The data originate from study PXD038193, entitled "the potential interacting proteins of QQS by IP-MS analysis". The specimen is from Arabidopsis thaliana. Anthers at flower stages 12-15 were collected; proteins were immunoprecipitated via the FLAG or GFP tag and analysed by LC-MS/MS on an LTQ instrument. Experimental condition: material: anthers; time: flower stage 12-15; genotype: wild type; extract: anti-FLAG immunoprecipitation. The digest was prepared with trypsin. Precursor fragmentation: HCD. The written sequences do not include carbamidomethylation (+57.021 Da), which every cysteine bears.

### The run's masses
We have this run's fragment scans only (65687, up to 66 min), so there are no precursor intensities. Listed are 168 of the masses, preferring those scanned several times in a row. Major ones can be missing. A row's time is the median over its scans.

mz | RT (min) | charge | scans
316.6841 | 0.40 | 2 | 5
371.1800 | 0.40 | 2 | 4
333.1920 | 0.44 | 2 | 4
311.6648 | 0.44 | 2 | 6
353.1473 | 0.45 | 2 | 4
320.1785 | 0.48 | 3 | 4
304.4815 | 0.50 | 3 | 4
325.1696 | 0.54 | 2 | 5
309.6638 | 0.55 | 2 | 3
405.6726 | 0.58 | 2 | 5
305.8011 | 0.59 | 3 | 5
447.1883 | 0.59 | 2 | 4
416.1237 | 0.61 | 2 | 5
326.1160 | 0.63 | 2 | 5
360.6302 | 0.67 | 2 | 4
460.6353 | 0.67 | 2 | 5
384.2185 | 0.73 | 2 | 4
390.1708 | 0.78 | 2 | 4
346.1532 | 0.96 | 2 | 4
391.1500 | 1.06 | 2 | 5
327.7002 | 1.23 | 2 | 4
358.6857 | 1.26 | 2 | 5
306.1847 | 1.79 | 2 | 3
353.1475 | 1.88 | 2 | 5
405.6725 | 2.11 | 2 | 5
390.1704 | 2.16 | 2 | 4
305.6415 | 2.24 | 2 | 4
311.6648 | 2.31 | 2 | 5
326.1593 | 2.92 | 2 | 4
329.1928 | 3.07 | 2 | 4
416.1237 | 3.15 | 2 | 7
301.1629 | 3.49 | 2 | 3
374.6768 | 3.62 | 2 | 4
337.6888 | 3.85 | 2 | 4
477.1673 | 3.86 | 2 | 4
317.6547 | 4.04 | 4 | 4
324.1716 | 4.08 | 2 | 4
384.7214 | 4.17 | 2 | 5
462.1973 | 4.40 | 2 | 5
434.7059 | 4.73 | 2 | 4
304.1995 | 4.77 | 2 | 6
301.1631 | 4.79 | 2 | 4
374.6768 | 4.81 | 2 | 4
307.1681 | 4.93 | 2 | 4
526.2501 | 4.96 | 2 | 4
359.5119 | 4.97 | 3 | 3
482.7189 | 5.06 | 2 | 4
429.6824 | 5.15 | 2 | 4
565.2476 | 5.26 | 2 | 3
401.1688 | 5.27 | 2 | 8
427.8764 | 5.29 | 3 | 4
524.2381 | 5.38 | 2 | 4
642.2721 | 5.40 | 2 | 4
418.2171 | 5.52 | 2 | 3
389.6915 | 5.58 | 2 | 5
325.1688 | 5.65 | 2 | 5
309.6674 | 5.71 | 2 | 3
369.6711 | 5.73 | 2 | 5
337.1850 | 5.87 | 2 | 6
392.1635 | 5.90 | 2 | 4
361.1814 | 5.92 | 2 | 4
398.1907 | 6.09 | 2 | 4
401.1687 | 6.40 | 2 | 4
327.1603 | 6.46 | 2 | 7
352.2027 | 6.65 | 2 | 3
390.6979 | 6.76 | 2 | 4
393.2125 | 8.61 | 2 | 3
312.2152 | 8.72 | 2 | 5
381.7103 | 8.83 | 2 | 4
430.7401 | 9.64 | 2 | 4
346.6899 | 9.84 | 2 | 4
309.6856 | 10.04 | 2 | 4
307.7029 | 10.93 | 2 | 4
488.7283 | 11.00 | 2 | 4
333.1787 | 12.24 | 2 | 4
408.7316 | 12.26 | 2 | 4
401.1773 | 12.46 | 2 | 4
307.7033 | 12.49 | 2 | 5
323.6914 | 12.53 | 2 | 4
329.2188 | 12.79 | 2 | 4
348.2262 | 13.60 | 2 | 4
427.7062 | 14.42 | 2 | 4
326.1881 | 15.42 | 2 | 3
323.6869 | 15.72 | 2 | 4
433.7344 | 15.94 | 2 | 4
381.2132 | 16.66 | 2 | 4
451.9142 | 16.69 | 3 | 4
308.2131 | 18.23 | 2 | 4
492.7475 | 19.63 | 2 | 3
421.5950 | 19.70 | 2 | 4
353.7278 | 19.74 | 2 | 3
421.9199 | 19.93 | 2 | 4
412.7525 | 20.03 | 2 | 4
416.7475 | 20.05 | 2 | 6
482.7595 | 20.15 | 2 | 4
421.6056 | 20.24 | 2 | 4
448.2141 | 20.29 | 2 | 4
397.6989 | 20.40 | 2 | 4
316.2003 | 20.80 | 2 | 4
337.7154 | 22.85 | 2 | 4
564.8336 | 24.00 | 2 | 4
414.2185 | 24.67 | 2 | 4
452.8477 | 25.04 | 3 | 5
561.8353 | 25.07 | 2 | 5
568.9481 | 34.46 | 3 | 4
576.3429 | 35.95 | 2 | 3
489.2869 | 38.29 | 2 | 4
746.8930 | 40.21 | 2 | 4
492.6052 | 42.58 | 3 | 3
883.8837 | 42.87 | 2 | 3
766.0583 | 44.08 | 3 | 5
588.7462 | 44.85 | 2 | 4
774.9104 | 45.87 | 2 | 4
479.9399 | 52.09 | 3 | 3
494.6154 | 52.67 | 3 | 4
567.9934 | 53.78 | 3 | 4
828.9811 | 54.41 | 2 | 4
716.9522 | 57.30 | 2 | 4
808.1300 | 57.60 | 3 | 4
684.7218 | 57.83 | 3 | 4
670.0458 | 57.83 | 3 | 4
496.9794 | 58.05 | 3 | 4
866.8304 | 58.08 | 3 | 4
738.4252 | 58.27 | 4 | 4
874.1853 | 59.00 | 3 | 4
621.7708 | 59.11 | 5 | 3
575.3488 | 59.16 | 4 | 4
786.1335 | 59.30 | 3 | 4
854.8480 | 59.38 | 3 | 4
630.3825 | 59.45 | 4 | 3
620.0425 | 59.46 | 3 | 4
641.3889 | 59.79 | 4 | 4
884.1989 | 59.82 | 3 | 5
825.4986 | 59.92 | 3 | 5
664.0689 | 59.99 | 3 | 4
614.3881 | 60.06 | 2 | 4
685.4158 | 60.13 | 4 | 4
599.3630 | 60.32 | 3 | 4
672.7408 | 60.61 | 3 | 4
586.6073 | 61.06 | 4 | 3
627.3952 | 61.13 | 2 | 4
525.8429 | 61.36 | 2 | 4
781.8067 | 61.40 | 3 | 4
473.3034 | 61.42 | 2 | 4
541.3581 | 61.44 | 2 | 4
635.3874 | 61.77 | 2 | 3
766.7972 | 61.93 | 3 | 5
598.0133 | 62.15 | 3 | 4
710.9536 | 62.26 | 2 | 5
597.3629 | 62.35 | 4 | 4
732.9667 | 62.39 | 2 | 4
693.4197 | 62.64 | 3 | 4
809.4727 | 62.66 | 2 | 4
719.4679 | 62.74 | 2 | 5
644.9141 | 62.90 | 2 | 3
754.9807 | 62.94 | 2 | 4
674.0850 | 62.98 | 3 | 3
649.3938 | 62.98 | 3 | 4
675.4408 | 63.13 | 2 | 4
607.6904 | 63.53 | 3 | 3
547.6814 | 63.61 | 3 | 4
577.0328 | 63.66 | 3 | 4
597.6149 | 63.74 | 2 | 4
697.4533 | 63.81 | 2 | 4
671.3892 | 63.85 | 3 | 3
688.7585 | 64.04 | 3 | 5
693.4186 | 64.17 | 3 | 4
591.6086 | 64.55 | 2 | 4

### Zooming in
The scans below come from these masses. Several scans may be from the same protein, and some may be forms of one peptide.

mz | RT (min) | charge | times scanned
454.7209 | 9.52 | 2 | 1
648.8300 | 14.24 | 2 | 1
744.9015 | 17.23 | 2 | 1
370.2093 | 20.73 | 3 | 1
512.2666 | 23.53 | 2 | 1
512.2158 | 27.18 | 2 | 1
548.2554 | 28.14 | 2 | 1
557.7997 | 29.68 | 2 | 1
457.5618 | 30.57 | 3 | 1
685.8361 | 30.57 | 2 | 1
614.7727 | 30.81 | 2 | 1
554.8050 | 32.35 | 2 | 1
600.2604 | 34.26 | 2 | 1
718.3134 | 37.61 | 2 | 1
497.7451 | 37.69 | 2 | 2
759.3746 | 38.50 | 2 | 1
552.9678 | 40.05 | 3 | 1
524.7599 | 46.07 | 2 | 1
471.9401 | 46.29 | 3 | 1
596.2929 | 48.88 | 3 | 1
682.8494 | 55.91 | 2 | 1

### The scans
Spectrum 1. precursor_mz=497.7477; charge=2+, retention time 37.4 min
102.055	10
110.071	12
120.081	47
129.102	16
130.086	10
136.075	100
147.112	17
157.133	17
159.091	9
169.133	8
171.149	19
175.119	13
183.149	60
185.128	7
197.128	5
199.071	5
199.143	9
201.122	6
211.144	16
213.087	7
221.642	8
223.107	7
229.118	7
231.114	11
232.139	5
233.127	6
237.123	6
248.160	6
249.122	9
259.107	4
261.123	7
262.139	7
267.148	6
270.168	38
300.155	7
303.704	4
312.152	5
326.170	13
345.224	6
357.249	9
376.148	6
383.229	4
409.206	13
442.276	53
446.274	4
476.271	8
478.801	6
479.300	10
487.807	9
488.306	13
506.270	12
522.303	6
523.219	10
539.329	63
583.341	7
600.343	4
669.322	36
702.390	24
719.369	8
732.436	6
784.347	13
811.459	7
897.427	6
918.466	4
Peak identities:
136.08 immonium Y
183.15 a2
120.08 immonium F
669.32 y5
147.11 y1
129.10 y1-H2O
211.14 b2
326.17 b3
409.21 y3
784.35 y6
130.09 y1-NH3
523.22 int DPYF
262.14 y2
376.15 int DPY
897.43 y7
Hits:
#1 PIDPYFDK (confident, 99%)
Protein: UDP-arabinopyranose mutase 1 (RGP1, Q9SRT9)

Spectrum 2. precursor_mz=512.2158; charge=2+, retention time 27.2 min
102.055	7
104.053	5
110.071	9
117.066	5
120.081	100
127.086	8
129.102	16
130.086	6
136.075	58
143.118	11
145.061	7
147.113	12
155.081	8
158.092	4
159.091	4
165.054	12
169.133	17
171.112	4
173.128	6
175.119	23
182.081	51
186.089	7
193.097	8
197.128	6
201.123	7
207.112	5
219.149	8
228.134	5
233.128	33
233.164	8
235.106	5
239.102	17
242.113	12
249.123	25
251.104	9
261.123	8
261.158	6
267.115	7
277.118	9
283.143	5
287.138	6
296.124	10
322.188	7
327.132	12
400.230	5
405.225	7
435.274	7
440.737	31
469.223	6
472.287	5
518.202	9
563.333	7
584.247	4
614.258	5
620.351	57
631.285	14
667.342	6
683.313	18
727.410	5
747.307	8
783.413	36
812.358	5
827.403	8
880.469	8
Peak identities:
120.08 immonium F
136.08 immonium Y
249.12 a2
175.12 y1
683.31 y5-CH4SO
277.12 b2
747.31 y5
405.23 y3-CH4SO
102.06 immonium E
469.22 y3
104.05 immonium M
812.36 y6-CH4SO
584.25 y4
158.09 y1-NH3
Hits:
#1 FEYDFM[+15.9949]R (probable, 95%)
Protein: Ubiquitin C-terminal hydrolase 13 (UBP13, Q84WU2) (or a close relative)

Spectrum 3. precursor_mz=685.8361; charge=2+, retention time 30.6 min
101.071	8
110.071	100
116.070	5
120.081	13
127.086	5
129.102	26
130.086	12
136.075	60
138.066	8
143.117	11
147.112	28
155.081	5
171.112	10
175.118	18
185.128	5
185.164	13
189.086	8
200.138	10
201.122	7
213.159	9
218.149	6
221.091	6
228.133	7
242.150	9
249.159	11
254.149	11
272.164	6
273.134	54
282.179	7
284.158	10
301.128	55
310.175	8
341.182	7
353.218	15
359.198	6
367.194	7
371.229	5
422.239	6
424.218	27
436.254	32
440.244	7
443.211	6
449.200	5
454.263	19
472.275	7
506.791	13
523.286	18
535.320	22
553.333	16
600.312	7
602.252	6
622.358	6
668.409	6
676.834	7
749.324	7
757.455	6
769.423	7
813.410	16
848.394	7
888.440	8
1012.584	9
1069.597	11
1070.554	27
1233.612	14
Peak identities:
110.07 immonium H
136.08 immonium Y
301.13 b2
273.13 a2
147.11 y1
424.22 y4
1070.55 y10
129.10 y1-H2O
523.29 y5
1233.61 y11
120.08 immonium F
130.09 y1-NH3
310.18 y2
367.19 y3
749.32 b6
676.83 p-H2O^2
769.42 y7
848.39 b7
221.09 int GY
622.36 y6
602.25 b5
449.20 int SDVF
Hits:
#1 HYSDVFVVGGYK (probable, 90%)
Protein: Ubiquitin C-terminal hydrolase 13 (UBP13, Q84WU2) (or a close relative)

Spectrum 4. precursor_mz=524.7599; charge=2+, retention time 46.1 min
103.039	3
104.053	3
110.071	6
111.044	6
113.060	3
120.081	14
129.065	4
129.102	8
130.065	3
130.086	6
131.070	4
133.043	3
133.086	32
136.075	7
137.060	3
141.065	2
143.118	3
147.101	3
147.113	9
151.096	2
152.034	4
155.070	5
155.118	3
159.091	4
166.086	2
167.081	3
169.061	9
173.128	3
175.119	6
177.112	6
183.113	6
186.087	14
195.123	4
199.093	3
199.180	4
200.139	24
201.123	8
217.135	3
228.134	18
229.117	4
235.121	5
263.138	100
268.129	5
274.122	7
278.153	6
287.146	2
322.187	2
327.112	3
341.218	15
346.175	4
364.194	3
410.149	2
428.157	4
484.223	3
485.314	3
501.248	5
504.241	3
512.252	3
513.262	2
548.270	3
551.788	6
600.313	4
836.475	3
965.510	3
Peak identities:
263.14 y2
200.14 a2
228.13 b2
341.22 b3
120.08 immonium F
274.12 int LC
501.25 b4
346.18 y3-H2O
133.04 immonium C(cam)
484.22 b4-NH3
548.27 y5
166.09 y1
Hits:
#1 NLLCPSTPF (confident, 99%)
Protein: UDP-arabinopyranose mutase 1 (RGP1, Q9SRT9)

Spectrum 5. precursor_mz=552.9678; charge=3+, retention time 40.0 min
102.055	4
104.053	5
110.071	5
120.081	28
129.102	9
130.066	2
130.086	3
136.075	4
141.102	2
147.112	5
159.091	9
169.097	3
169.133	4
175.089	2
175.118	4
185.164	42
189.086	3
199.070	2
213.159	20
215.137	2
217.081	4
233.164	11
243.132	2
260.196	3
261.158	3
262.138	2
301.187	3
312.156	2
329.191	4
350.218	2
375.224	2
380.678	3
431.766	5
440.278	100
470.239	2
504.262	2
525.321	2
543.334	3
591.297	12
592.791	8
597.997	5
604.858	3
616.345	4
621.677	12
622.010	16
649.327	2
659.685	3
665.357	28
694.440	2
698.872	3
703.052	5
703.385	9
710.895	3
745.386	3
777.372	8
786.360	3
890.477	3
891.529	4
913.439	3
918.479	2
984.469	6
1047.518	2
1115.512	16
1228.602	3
Peak identities:
120.08 immonium F
233.16 a2
129.10 y1-H2O
592.79 y10^2
110.07 immonium H
147.11 y1
102.06 immonium E
698.87 y12^2
261.16 b2
260.20 y2
130.09 y1-NH3
649.33 y11^2
918.48 y8
1047.52 y9
Hits:
#1 FLVIHEGETLEEIK (probable, 95%)
Protein: Ubiquitin C-terminal hydrolase 13 (UBP13, Q84WU2) (or a close relative)

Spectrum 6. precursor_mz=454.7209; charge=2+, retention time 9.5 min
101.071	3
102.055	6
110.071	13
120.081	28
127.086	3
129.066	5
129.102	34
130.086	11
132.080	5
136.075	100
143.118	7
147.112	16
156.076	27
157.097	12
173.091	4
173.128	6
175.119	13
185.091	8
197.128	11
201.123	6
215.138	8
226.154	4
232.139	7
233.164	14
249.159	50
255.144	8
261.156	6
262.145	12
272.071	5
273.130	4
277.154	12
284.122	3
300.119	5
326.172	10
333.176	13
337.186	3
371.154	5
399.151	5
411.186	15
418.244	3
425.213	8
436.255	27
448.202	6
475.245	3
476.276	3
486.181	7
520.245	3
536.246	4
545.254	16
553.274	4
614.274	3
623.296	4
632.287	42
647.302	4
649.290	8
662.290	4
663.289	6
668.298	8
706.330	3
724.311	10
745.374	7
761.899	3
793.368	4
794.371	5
Peak identities:
136.08 immonium Y
249.16 a2
632.29 y6
129.10 y1-H2O
545.25 y5
147.11 y1
333.18 y3
277.15 b2
157.10 int SP-CO
130.09 y1-NH3
185.09 int SP
745.37 y7
173.13 int LS-CO
201.12 int LS
448.20 y4
399.15 int PDAD
300.12 int SPD
371.15 int SPDA
647.30 b6
273.13 y5^2
284.12 int PDA
614.27 y6-H2O
Hits:
#1 YLSPDADK (confident, 99%)
Protein: Ubiquitin C-terminal hydrolase 13 (UBP13, Q84WU2)

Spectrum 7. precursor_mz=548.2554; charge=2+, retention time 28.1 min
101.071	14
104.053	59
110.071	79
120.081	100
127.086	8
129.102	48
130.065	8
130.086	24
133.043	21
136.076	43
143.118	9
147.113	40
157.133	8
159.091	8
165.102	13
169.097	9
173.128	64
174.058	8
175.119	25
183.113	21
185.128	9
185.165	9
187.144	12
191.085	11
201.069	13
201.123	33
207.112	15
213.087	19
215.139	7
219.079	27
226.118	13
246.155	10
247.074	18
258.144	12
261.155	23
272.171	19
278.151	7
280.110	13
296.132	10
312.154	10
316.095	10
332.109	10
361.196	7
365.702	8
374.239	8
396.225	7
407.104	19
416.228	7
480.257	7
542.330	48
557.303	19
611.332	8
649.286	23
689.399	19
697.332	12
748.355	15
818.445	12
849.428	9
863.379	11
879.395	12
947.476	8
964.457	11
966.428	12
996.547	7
Peak identities:
120.08 immonium F
104.05 immonium M
542.33 y5
129.10 y1-H2O
147.11 y1
219.08 a2
130.09 y1-NH3
261.16 y2
133.04 immonium C(cam)
407.10 b3
689.40 y6
247.07 b2
964.46 y8
849.43 y7
374.24 y3
396.23 int PALN
Hits:
#1 MDCFPALNK (probable, 90%)
Protein: Protein transport protein SEC13 homolog A (SEC13A, Q9SRI1)

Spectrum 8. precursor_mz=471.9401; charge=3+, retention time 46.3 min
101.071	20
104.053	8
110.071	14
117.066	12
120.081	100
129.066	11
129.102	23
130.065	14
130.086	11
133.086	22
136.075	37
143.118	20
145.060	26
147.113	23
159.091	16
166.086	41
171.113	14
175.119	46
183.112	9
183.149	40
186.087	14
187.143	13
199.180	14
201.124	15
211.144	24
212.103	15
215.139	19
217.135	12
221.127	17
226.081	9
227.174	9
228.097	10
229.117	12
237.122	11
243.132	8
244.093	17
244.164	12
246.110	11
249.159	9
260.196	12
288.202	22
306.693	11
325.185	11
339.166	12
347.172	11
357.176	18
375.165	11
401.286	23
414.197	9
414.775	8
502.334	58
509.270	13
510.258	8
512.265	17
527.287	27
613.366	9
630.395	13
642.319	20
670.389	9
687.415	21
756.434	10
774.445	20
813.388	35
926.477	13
Peak identities:
502.33 y4
175.12 y1
527.29 b5
401.29 y3
288.20 y2
687.42 y6
101.07 a1
774.45 y7
357.18 b3
244.09 b2
509.27 b5-H2O
630.40 y5
339.17 b3-H2O
306.69 y5-H2O^2
756.43 y7-H2O
670.39 y6-NH3
226.08 b2-H2O
613.37 y5-NH3
510.26 b5-NH3
Hits:
#1 QDIIGLSGQTLLR (confident, 99%)
Protein: hypothetical protein (AXX17_At3g07450, A0A384LA38)

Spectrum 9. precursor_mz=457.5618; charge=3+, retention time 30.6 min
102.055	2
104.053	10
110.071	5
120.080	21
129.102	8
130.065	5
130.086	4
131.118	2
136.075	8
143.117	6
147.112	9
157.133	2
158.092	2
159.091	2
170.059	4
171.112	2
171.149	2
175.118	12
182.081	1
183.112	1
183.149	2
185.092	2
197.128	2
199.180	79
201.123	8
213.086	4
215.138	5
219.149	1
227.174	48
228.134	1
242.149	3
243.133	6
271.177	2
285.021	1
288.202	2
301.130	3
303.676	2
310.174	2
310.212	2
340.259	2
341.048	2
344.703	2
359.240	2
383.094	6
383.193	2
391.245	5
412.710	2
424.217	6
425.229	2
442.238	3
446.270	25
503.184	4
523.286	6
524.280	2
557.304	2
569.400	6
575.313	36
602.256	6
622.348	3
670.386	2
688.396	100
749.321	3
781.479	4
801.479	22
The same neutral mass as scan 3, at another charge and at about the same time. Recurring here: scan 3's b2, b5, b6, y1, y2, y4, y5 and y6.
Peak identities:
120.08 immonium F
147.11 y1
129.10 y1-H2O
136.08 immonium Y
523.29 y5
424.22 y4
602.26 b5
110.07 immonium H
503.18 b4
130.09 y1-NH3
749.32 b6
622.35 y6
301.13 b2
310.17 y2
Hits:
#1 HYSDVFVVGGYK (probable, 90%)
Protein: Ubiquitin C-terminal hydrolase 13 (UBP13, Q84WU2) (or a close relative)

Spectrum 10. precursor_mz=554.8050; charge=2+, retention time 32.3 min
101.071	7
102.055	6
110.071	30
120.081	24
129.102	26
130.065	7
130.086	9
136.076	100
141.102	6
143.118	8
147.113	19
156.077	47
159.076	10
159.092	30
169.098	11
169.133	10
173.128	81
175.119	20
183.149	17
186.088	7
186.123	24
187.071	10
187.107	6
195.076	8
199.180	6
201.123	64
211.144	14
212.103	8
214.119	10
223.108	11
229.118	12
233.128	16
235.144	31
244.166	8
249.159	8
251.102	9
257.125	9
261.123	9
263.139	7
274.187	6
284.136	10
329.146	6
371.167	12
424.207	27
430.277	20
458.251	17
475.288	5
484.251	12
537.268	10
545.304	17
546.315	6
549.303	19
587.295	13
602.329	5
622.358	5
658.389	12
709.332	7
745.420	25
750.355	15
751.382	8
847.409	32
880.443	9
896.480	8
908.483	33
Peak identities:
136.08 immonium Y
173.13 a2
201.12 b2
908.48 y8
745.42 y7
175.12 y1
430.28 y4
545.30 y5
658.39 y6
274.19 y2
Hits:
#1 SIYSIDGVVR (confident, 99%)
Protein: NifU-like protein 4, mitochondrial (NIFU4, Q9LIG6)

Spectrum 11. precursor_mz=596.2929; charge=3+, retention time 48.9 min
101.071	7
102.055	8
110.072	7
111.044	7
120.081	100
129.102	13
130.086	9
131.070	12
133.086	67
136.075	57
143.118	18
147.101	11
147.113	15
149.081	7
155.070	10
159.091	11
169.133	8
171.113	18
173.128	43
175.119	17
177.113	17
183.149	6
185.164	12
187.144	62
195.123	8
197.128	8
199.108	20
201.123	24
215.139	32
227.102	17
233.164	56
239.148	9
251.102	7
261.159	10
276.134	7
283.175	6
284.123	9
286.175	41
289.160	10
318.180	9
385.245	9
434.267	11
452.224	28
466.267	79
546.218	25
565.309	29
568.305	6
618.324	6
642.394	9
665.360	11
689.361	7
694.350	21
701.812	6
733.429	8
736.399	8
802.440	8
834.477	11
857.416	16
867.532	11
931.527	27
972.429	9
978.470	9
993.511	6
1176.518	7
Peak identities:
120.08 immonium F
187.14 a2
136.08 immonium Y
286.18 b3
215.14 b2
565.31 y4
452.22 y3
546.22 int PEGFD
694.35 y5
175.12 y1
857.42 y6
289.16 y2
972.43 y7
284.12 int PEG
385.25 b4
197.13 b2-H2O
102.06 immonium E
1176.52 y9
701.81 y11^2
Hits:
#1 TIAVPEGFDYELYNR (confident, 99%)
Protein: UDP-arabinopyranose mutase 1 (RGP1, Q9SRT9)

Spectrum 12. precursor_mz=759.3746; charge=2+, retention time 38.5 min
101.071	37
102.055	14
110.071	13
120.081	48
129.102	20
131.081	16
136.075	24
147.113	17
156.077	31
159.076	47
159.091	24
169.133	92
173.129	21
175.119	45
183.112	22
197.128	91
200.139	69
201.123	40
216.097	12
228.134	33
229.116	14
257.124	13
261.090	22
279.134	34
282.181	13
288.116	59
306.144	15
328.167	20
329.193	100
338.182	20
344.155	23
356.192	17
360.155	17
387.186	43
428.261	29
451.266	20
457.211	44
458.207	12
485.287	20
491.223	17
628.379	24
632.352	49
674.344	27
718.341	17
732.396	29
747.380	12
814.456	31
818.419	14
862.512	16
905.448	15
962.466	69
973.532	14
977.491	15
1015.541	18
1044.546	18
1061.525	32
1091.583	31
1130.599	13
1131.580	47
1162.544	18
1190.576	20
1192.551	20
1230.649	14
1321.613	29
Peak identities:
169.13 a2
197.13 b2
962.47 y9
632.35 y5
120.08 immonium F
175.12 y1
457.21 b4
1061.53 y10
1321.61 y12
1190.58 y11
328.17 b3
485.29 y4
360.16 int VME
905.45 y8
818.42 y7
102.06 immonium E
216.10 int GSA
747.38 y6
Hits:
#1 PVMEVGSADFPNVR (confident, 99%)
Protein: NifU-like protein 4, mitochondrial (NIFU4, Q9LIG6)

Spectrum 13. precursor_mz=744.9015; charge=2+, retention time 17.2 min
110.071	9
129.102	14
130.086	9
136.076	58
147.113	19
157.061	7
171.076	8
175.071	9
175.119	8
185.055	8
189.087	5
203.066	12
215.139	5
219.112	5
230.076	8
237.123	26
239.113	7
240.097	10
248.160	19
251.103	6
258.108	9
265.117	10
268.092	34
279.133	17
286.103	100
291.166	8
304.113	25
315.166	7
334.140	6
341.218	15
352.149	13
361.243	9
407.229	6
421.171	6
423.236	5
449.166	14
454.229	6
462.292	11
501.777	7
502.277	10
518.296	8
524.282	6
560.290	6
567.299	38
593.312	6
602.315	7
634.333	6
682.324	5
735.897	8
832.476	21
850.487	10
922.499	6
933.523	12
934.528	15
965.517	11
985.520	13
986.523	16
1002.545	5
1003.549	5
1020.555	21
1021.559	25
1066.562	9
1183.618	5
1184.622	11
Peak identities:
567.30 y5
965.52 y9
1066.56 y10
110.07 immonium H
175.12 y1
735.90 p-H2O^2
602.32 y11^2
922.50 b9
593.31 y11-H2O^2
524.28 b5
682.32 y6
423.24 b4
Hits:
#1 ALTHTGLIDPASHR (probable, 90%)
Protein: hypothetical protein (AXX17_At3g07450, A0A384LA38)

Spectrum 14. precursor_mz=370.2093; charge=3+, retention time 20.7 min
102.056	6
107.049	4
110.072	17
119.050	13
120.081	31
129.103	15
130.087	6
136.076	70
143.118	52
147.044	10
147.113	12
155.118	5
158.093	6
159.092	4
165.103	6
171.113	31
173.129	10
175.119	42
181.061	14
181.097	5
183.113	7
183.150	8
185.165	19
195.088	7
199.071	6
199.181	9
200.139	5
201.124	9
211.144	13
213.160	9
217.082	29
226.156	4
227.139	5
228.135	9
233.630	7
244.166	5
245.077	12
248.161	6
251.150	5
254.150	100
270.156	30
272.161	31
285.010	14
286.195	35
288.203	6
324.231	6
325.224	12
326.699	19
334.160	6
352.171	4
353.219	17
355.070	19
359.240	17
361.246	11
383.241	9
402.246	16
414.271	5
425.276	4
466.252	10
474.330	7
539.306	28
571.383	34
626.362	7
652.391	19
Peak identities:
175.12 y1
270.16 y4^2
217.08 a2
539.31 y4
652.39 y5
326.70 y5^2
110.07 immonium H
402.25 y3
245.08 b2
383.24 y6^2
288.20 y2
102.06 immonium E
158.09 y1-NH3
Hits:
#1 DEVIIHNIR (confident, 99%)
Protein: Ubiquitin C-terminal hydrolase 13 (UBP13, Q84WU2)

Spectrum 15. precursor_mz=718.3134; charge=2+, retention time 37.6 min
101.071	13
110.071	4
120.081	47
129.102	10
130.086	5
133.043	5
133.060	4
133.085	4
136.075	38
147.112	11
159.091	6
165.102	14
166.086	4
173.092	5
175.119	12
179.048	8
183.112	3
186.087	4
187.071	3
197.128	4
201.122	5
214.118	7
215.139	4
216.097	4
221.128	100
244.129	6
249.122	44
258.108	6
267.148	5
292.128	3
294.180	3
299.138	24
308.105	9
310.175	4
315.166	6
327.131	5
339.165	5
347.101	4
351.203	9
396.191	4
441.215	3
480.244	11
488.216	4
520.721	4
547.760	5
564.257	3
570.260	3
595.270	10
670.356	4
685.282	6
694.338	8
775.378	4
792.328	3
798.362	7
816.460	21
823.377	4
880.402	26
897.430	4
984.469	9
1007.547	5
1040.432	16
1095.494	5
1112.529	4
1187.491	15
Peak identities:
221.13 a2
120.08 immonium F
249.12 b2
880.40 y8
1040.43 y9
1187.49 y10
480.24 y4
147.11 y1
129.10 y1-H2O
595.27 y5
308.11 int FC
351.20 y3
694.34 y6
133.04 immonium C(cam)
130.09 y1-NH3
396.19 b3
520.72 y9^2
823.38 y7
347.10 int CGE
294.18 y2
187.07 int GE
Hits:
#1 TFFCGEVDEGFK (confident, 99%)
Protein: Methionine aminopeptidase (AT9943_LOCUS1132, A0A7G2DUE0)

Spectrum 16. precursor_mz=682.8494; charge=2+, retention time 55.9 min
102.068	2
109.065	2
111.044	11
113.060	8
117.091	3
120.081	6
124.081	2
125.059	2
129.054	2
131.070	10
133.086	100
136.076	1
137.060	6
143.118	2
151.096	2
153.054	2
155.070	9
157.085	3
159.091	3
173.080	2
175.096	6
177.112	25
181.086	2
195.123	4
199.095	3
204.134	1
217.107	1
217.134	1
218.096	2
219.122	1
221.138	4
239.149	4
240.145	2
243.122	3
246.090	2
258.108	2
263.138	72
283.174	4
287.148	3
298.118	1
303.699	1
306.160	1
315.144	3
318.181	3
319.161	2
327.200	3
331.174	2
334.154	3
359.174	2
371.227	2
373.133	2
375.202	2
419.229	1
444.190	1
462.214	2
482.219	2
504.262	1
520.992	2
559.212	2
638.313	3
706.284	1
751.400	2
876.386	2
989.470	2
Peak identities:
263.14 y2
120.08 immonium F
159.09 immonium W
318.18 b3
559.21 int WQED
143.12 a2
989.47 b8
373.13 int QED
876.39 b7
462.21 int FWQ
504.26 b4
444.19 int WQE
Hits:
#1 GIFWQEDIIPF (confident, 98%)
Protein: UDP-arabinopyranose mutase 1 (RGP1, Q9SRT9)

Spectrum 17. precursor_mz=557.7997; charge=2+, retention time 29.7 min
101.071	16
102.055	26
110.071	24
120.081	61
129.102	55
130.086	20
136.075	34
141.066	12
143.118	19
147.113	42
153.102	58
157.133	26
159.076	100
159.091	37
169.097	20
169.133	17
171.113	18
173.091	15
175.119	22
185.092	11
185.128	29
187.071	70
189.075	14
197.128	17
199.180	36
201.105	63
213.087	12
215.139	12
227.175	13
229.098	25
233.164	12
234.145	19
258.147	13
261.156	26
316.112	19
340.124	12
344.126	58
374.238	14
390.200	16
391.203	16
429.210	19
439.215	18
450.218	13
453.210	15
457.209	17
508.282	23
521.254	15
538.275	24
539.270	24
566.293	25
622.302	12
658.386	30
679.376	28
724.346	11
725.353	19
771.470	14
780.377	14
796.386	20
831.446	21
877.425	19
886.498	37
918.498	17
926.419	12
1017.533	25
Peak identities:
201.11 a2
344.13 b3
129.10 y1-H2O
147.11 y1
886.50 y8
658.39 y6
261.16 y2
1017.53 y9
229.10 b2
130.09 y1-NH3
457.21 b4
101.07 immonium Q
374.24 y3
771.47 y7
Hits:
#1 PMDIVGQLNK (confident, 99%)
Protein: Ubiquitin C-terminal hydrolase 13 (UBP13, Q84WU2)

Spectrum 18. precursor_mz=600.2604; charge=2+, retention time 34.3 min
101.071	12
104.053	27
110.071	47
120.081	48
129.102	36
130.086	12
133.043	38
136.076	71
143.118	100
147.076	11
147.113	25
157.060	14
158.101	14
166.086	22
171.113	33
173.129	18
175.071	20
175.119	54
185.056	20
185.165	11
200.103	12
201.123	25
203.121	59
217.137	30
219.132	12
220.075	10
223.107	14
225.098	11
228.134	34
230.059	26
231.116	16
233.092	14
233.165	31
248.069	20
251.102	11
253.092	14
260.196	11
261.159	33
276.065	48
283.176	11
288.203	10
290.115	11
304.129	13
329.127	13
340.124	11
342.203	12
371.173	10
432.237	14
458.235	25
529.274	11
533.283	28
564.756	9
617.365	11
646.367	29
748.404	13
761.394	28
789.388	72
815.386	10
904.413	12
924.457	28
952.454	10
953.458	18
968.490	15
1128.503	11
Peak identities:
136.08 immonium Y
175.12 y1
276.07 b2
133.04 a1
646.37 y5
533.28 y4
924.46 y7
761.39 y6
248.07 a2
432.24 y3
Hits:
#1 CDYDLTAWR (confident, 99%)
Protein: Serine/threonine-protein kinase STN7, chloroplastic (STN7, Q9S713)
Probable second peptide in the scan: GLGMTVISHDPYAPADR [z=3] - b2 171.11, b3 228.13, y4 458.24, y5 529.27, y7 789.39, y8 904.41, y10 1128.50

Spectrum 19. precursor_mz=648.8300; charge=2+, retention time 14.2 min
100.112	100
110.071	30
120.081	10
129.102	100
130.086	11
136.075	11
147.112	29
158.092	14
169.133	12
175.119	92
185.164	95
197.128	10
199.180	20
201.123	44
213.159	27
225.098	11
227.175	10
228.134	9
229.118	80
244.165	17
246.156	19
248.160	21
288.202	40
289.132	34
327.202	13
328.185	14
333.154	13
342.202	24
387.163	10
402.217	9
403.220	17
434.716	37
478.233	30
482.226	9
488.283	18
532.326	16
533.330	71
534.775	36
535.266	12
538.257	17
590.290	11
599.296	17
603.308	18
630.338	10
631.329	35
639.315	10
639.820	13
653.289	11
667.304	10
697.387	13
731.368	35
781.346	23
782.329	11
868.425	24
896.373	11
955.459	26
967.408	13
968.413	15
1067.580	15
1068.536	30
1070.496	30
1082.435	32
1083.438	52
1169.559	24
Peak identities:
175.12 y1
229.12 b2
201.12 a2
288.20 y2
434.72 y7^2
534.78 y9^2
731.37 y6
1068.54 y9
110.07 immonium H
478.23 y8^2
955.46 y8
868.43 y7
342.20 b3
603.31 y5
488.28 y4
599.30 y10^2
158.09 y1-NH3
639.82 p-H2O^2
590.29 y10-H2O^2
Hits:
#1 VELSHQDAELR (confident, 99%)
Protein: Ubiquitin C-terminal hydrolase 13 (UBP13, Q84WU2)
Probable second peptide in the scan: LVDANEDYEAR [z=2] - b2 213.16, y2 246.16, b3 328.19, y4 538.26, y5 653.29, y6 782.33, y7 896.37, y8 967.41, y9 1082.44

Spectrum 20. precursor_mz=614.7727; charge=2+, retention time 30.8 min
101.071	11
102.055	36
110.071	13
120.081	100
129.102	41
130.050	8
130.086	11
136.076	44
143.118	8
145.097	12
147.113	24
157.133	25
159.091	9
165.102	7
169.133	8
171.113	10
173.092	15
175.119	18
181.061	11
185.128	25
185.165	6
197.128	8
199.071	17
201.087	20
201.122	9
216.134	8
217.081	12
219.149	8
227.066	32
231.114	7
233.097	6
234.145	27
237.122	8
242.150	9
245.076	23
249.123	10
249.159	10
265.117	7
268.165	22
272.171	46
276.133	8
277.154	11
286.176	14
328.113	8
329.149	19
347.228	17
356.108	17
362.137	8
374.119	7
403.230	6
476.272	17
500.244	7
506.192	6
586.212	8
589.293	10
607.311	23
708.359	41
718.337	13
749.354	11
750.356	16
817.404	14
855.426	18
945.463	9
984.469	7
Peak identities:
120.08 immonium F
129.10 y1-H2O
708.36 y6
102.06 a1
227.07 b2-H2O
234.15 y2
147.11 y1
607.31 y5
245.08 b2
855.43 y7
356.11 b3-H2O
347.23 y3
476.27 y4
217.08 a2
130.09 y1-NH3
249.12 int FT
201.12 int LS
362.14 int TME
216.13 y2-H2O
374.12 b3
984.47 y8
231.11 int FT-H2O
233.10 int TM
Hits:
#1 EDEFTMELSK (confident, 99%)
Protein: Ubiquitin C-terminal hydrolase 13 (UBP13, Q84WU2)

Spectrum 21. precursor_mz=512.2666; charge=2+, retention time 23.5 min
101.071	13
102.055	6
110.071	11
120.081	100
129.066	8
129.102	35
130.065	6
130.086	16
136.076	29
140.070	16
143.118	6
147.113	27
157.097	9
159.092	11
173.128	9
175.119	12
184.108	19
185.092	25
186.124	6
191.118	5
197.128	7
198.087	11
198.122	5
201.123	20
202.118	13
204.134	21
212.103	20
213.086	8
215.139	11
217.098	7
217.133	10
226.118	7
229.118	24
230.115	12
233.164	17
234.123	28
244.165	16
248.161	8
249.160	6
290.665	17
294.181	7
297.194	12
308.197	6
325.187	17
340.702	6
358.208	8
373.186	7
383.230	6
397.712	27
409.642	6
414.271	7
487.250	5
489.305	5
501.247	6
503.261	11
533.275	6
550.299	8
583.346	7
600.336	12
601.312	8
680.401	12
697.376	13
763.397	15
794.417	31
Peak identities:
120.08 immonium F
129.10 y1-H2O
794.42 y6
147.11 y1
397.71 y6^2
212.10 b2-H2O
130.09 y1-NH3
101.07 a1
202.12 a2
230.12 b2
503.26 p-H2O^2
213.09 b2-NH3
550.30 y4
294.18 y2
373.19 int PFQ
533.28 y4-NH3
501.25 int PFQQ
Hits:
#1 QTPFQQFK (confident, 98%)
Protein: Ubiquitin C-terminal hydrolase 13 (UBP13, Q84WU2) (or a close relative)

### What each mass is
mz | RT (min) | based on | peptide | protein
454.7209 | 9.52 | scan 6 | YLSPDADK | UBP13
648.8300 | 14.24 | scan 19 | VELSHQDAELR | UBP13
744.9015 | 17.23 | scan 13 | ALTHTGLIDPASHR | hypothetical protein (A0A384LA38)
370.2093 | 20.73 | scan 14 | DEVIIHNIR | UBP13
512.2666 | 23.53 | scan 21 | QTPFQQFK | UBP13 (or a close relative)
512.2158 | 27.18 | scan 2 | FEYDFM[+15.9949]R | UBP13 (or a close relative)
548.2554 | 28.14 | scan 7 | MDCFPALNK | SEC13A
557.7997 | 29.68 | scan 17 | PMDIVGQLNK | UBP13
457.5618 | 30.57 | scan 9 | HYSDVFVVGGYK | UBP13 (or a close relative)
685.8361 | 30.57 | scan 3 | HYSDVFVVGGYK | UBP13 (or a close relative)
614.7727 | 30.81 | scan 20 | EDEFTMELSK | UBP13
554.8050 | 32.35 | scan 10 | SIYSIDGVVR | NIFU4
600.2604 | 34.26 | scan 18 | CDYDLTAWR | STN7
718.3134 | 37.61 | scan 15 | TFFCGEVDEGFK | Methionine aminopeptidase (A0A7G2DUE0)
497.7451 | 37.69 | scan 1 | PIDPYFDK | RGP1
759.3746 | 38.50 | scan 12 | PVMEVGSADFPNVR | NIFU4
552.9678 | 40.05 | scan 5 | FLVIHEGETLEEIK | UBP13 (or a close relative)
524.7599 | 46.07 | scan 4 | NLLCPSTPF | RGP1
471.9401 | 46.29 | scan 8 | QDIIGLSGQTLLR | hypothetical protein (A0A384LA38)
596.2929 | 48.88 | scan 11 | TIAVPEGFDYELYNR | RGP1
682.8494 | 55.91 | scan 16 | GIFWQEDIIPF | RGP1

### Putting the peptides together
- Scans 1, 4, 11 and 16: 4 peptides of UDP-arabinopyranose mutase 1 (RGP1, Q9SRT9). These scans cover residues 58-72, 133-141, 289-299 and 329-336 of its 357 residues.
- Scans 2, 3, 5, 6, 9, 14, 17, 19, 20 and 21: 9 peptides of Ubiquitin C-terminal hydrolase 13 (UBP13, Q84WU2). These scans cover residues 71-82, 394-400, 425-432, 602-609, 719-728, 813-822, 912-920, 938-948 and 1019-1032 of its 1115 residues. 4 of the peptides could also come from a close relative.
- Scans 8 and 13: 2 peptides of hypothetical protein (AXX17_At3g07450, A0A384LA38). These scans cover residues 58-84 of its 159 residues.
- Scans 10 and 12: 2 peptides of NifU-like protein 4, mitochondrial (NIFU4, Q9LIG6). These scans cover residues 100-113 and 123-132 of its 283 residues.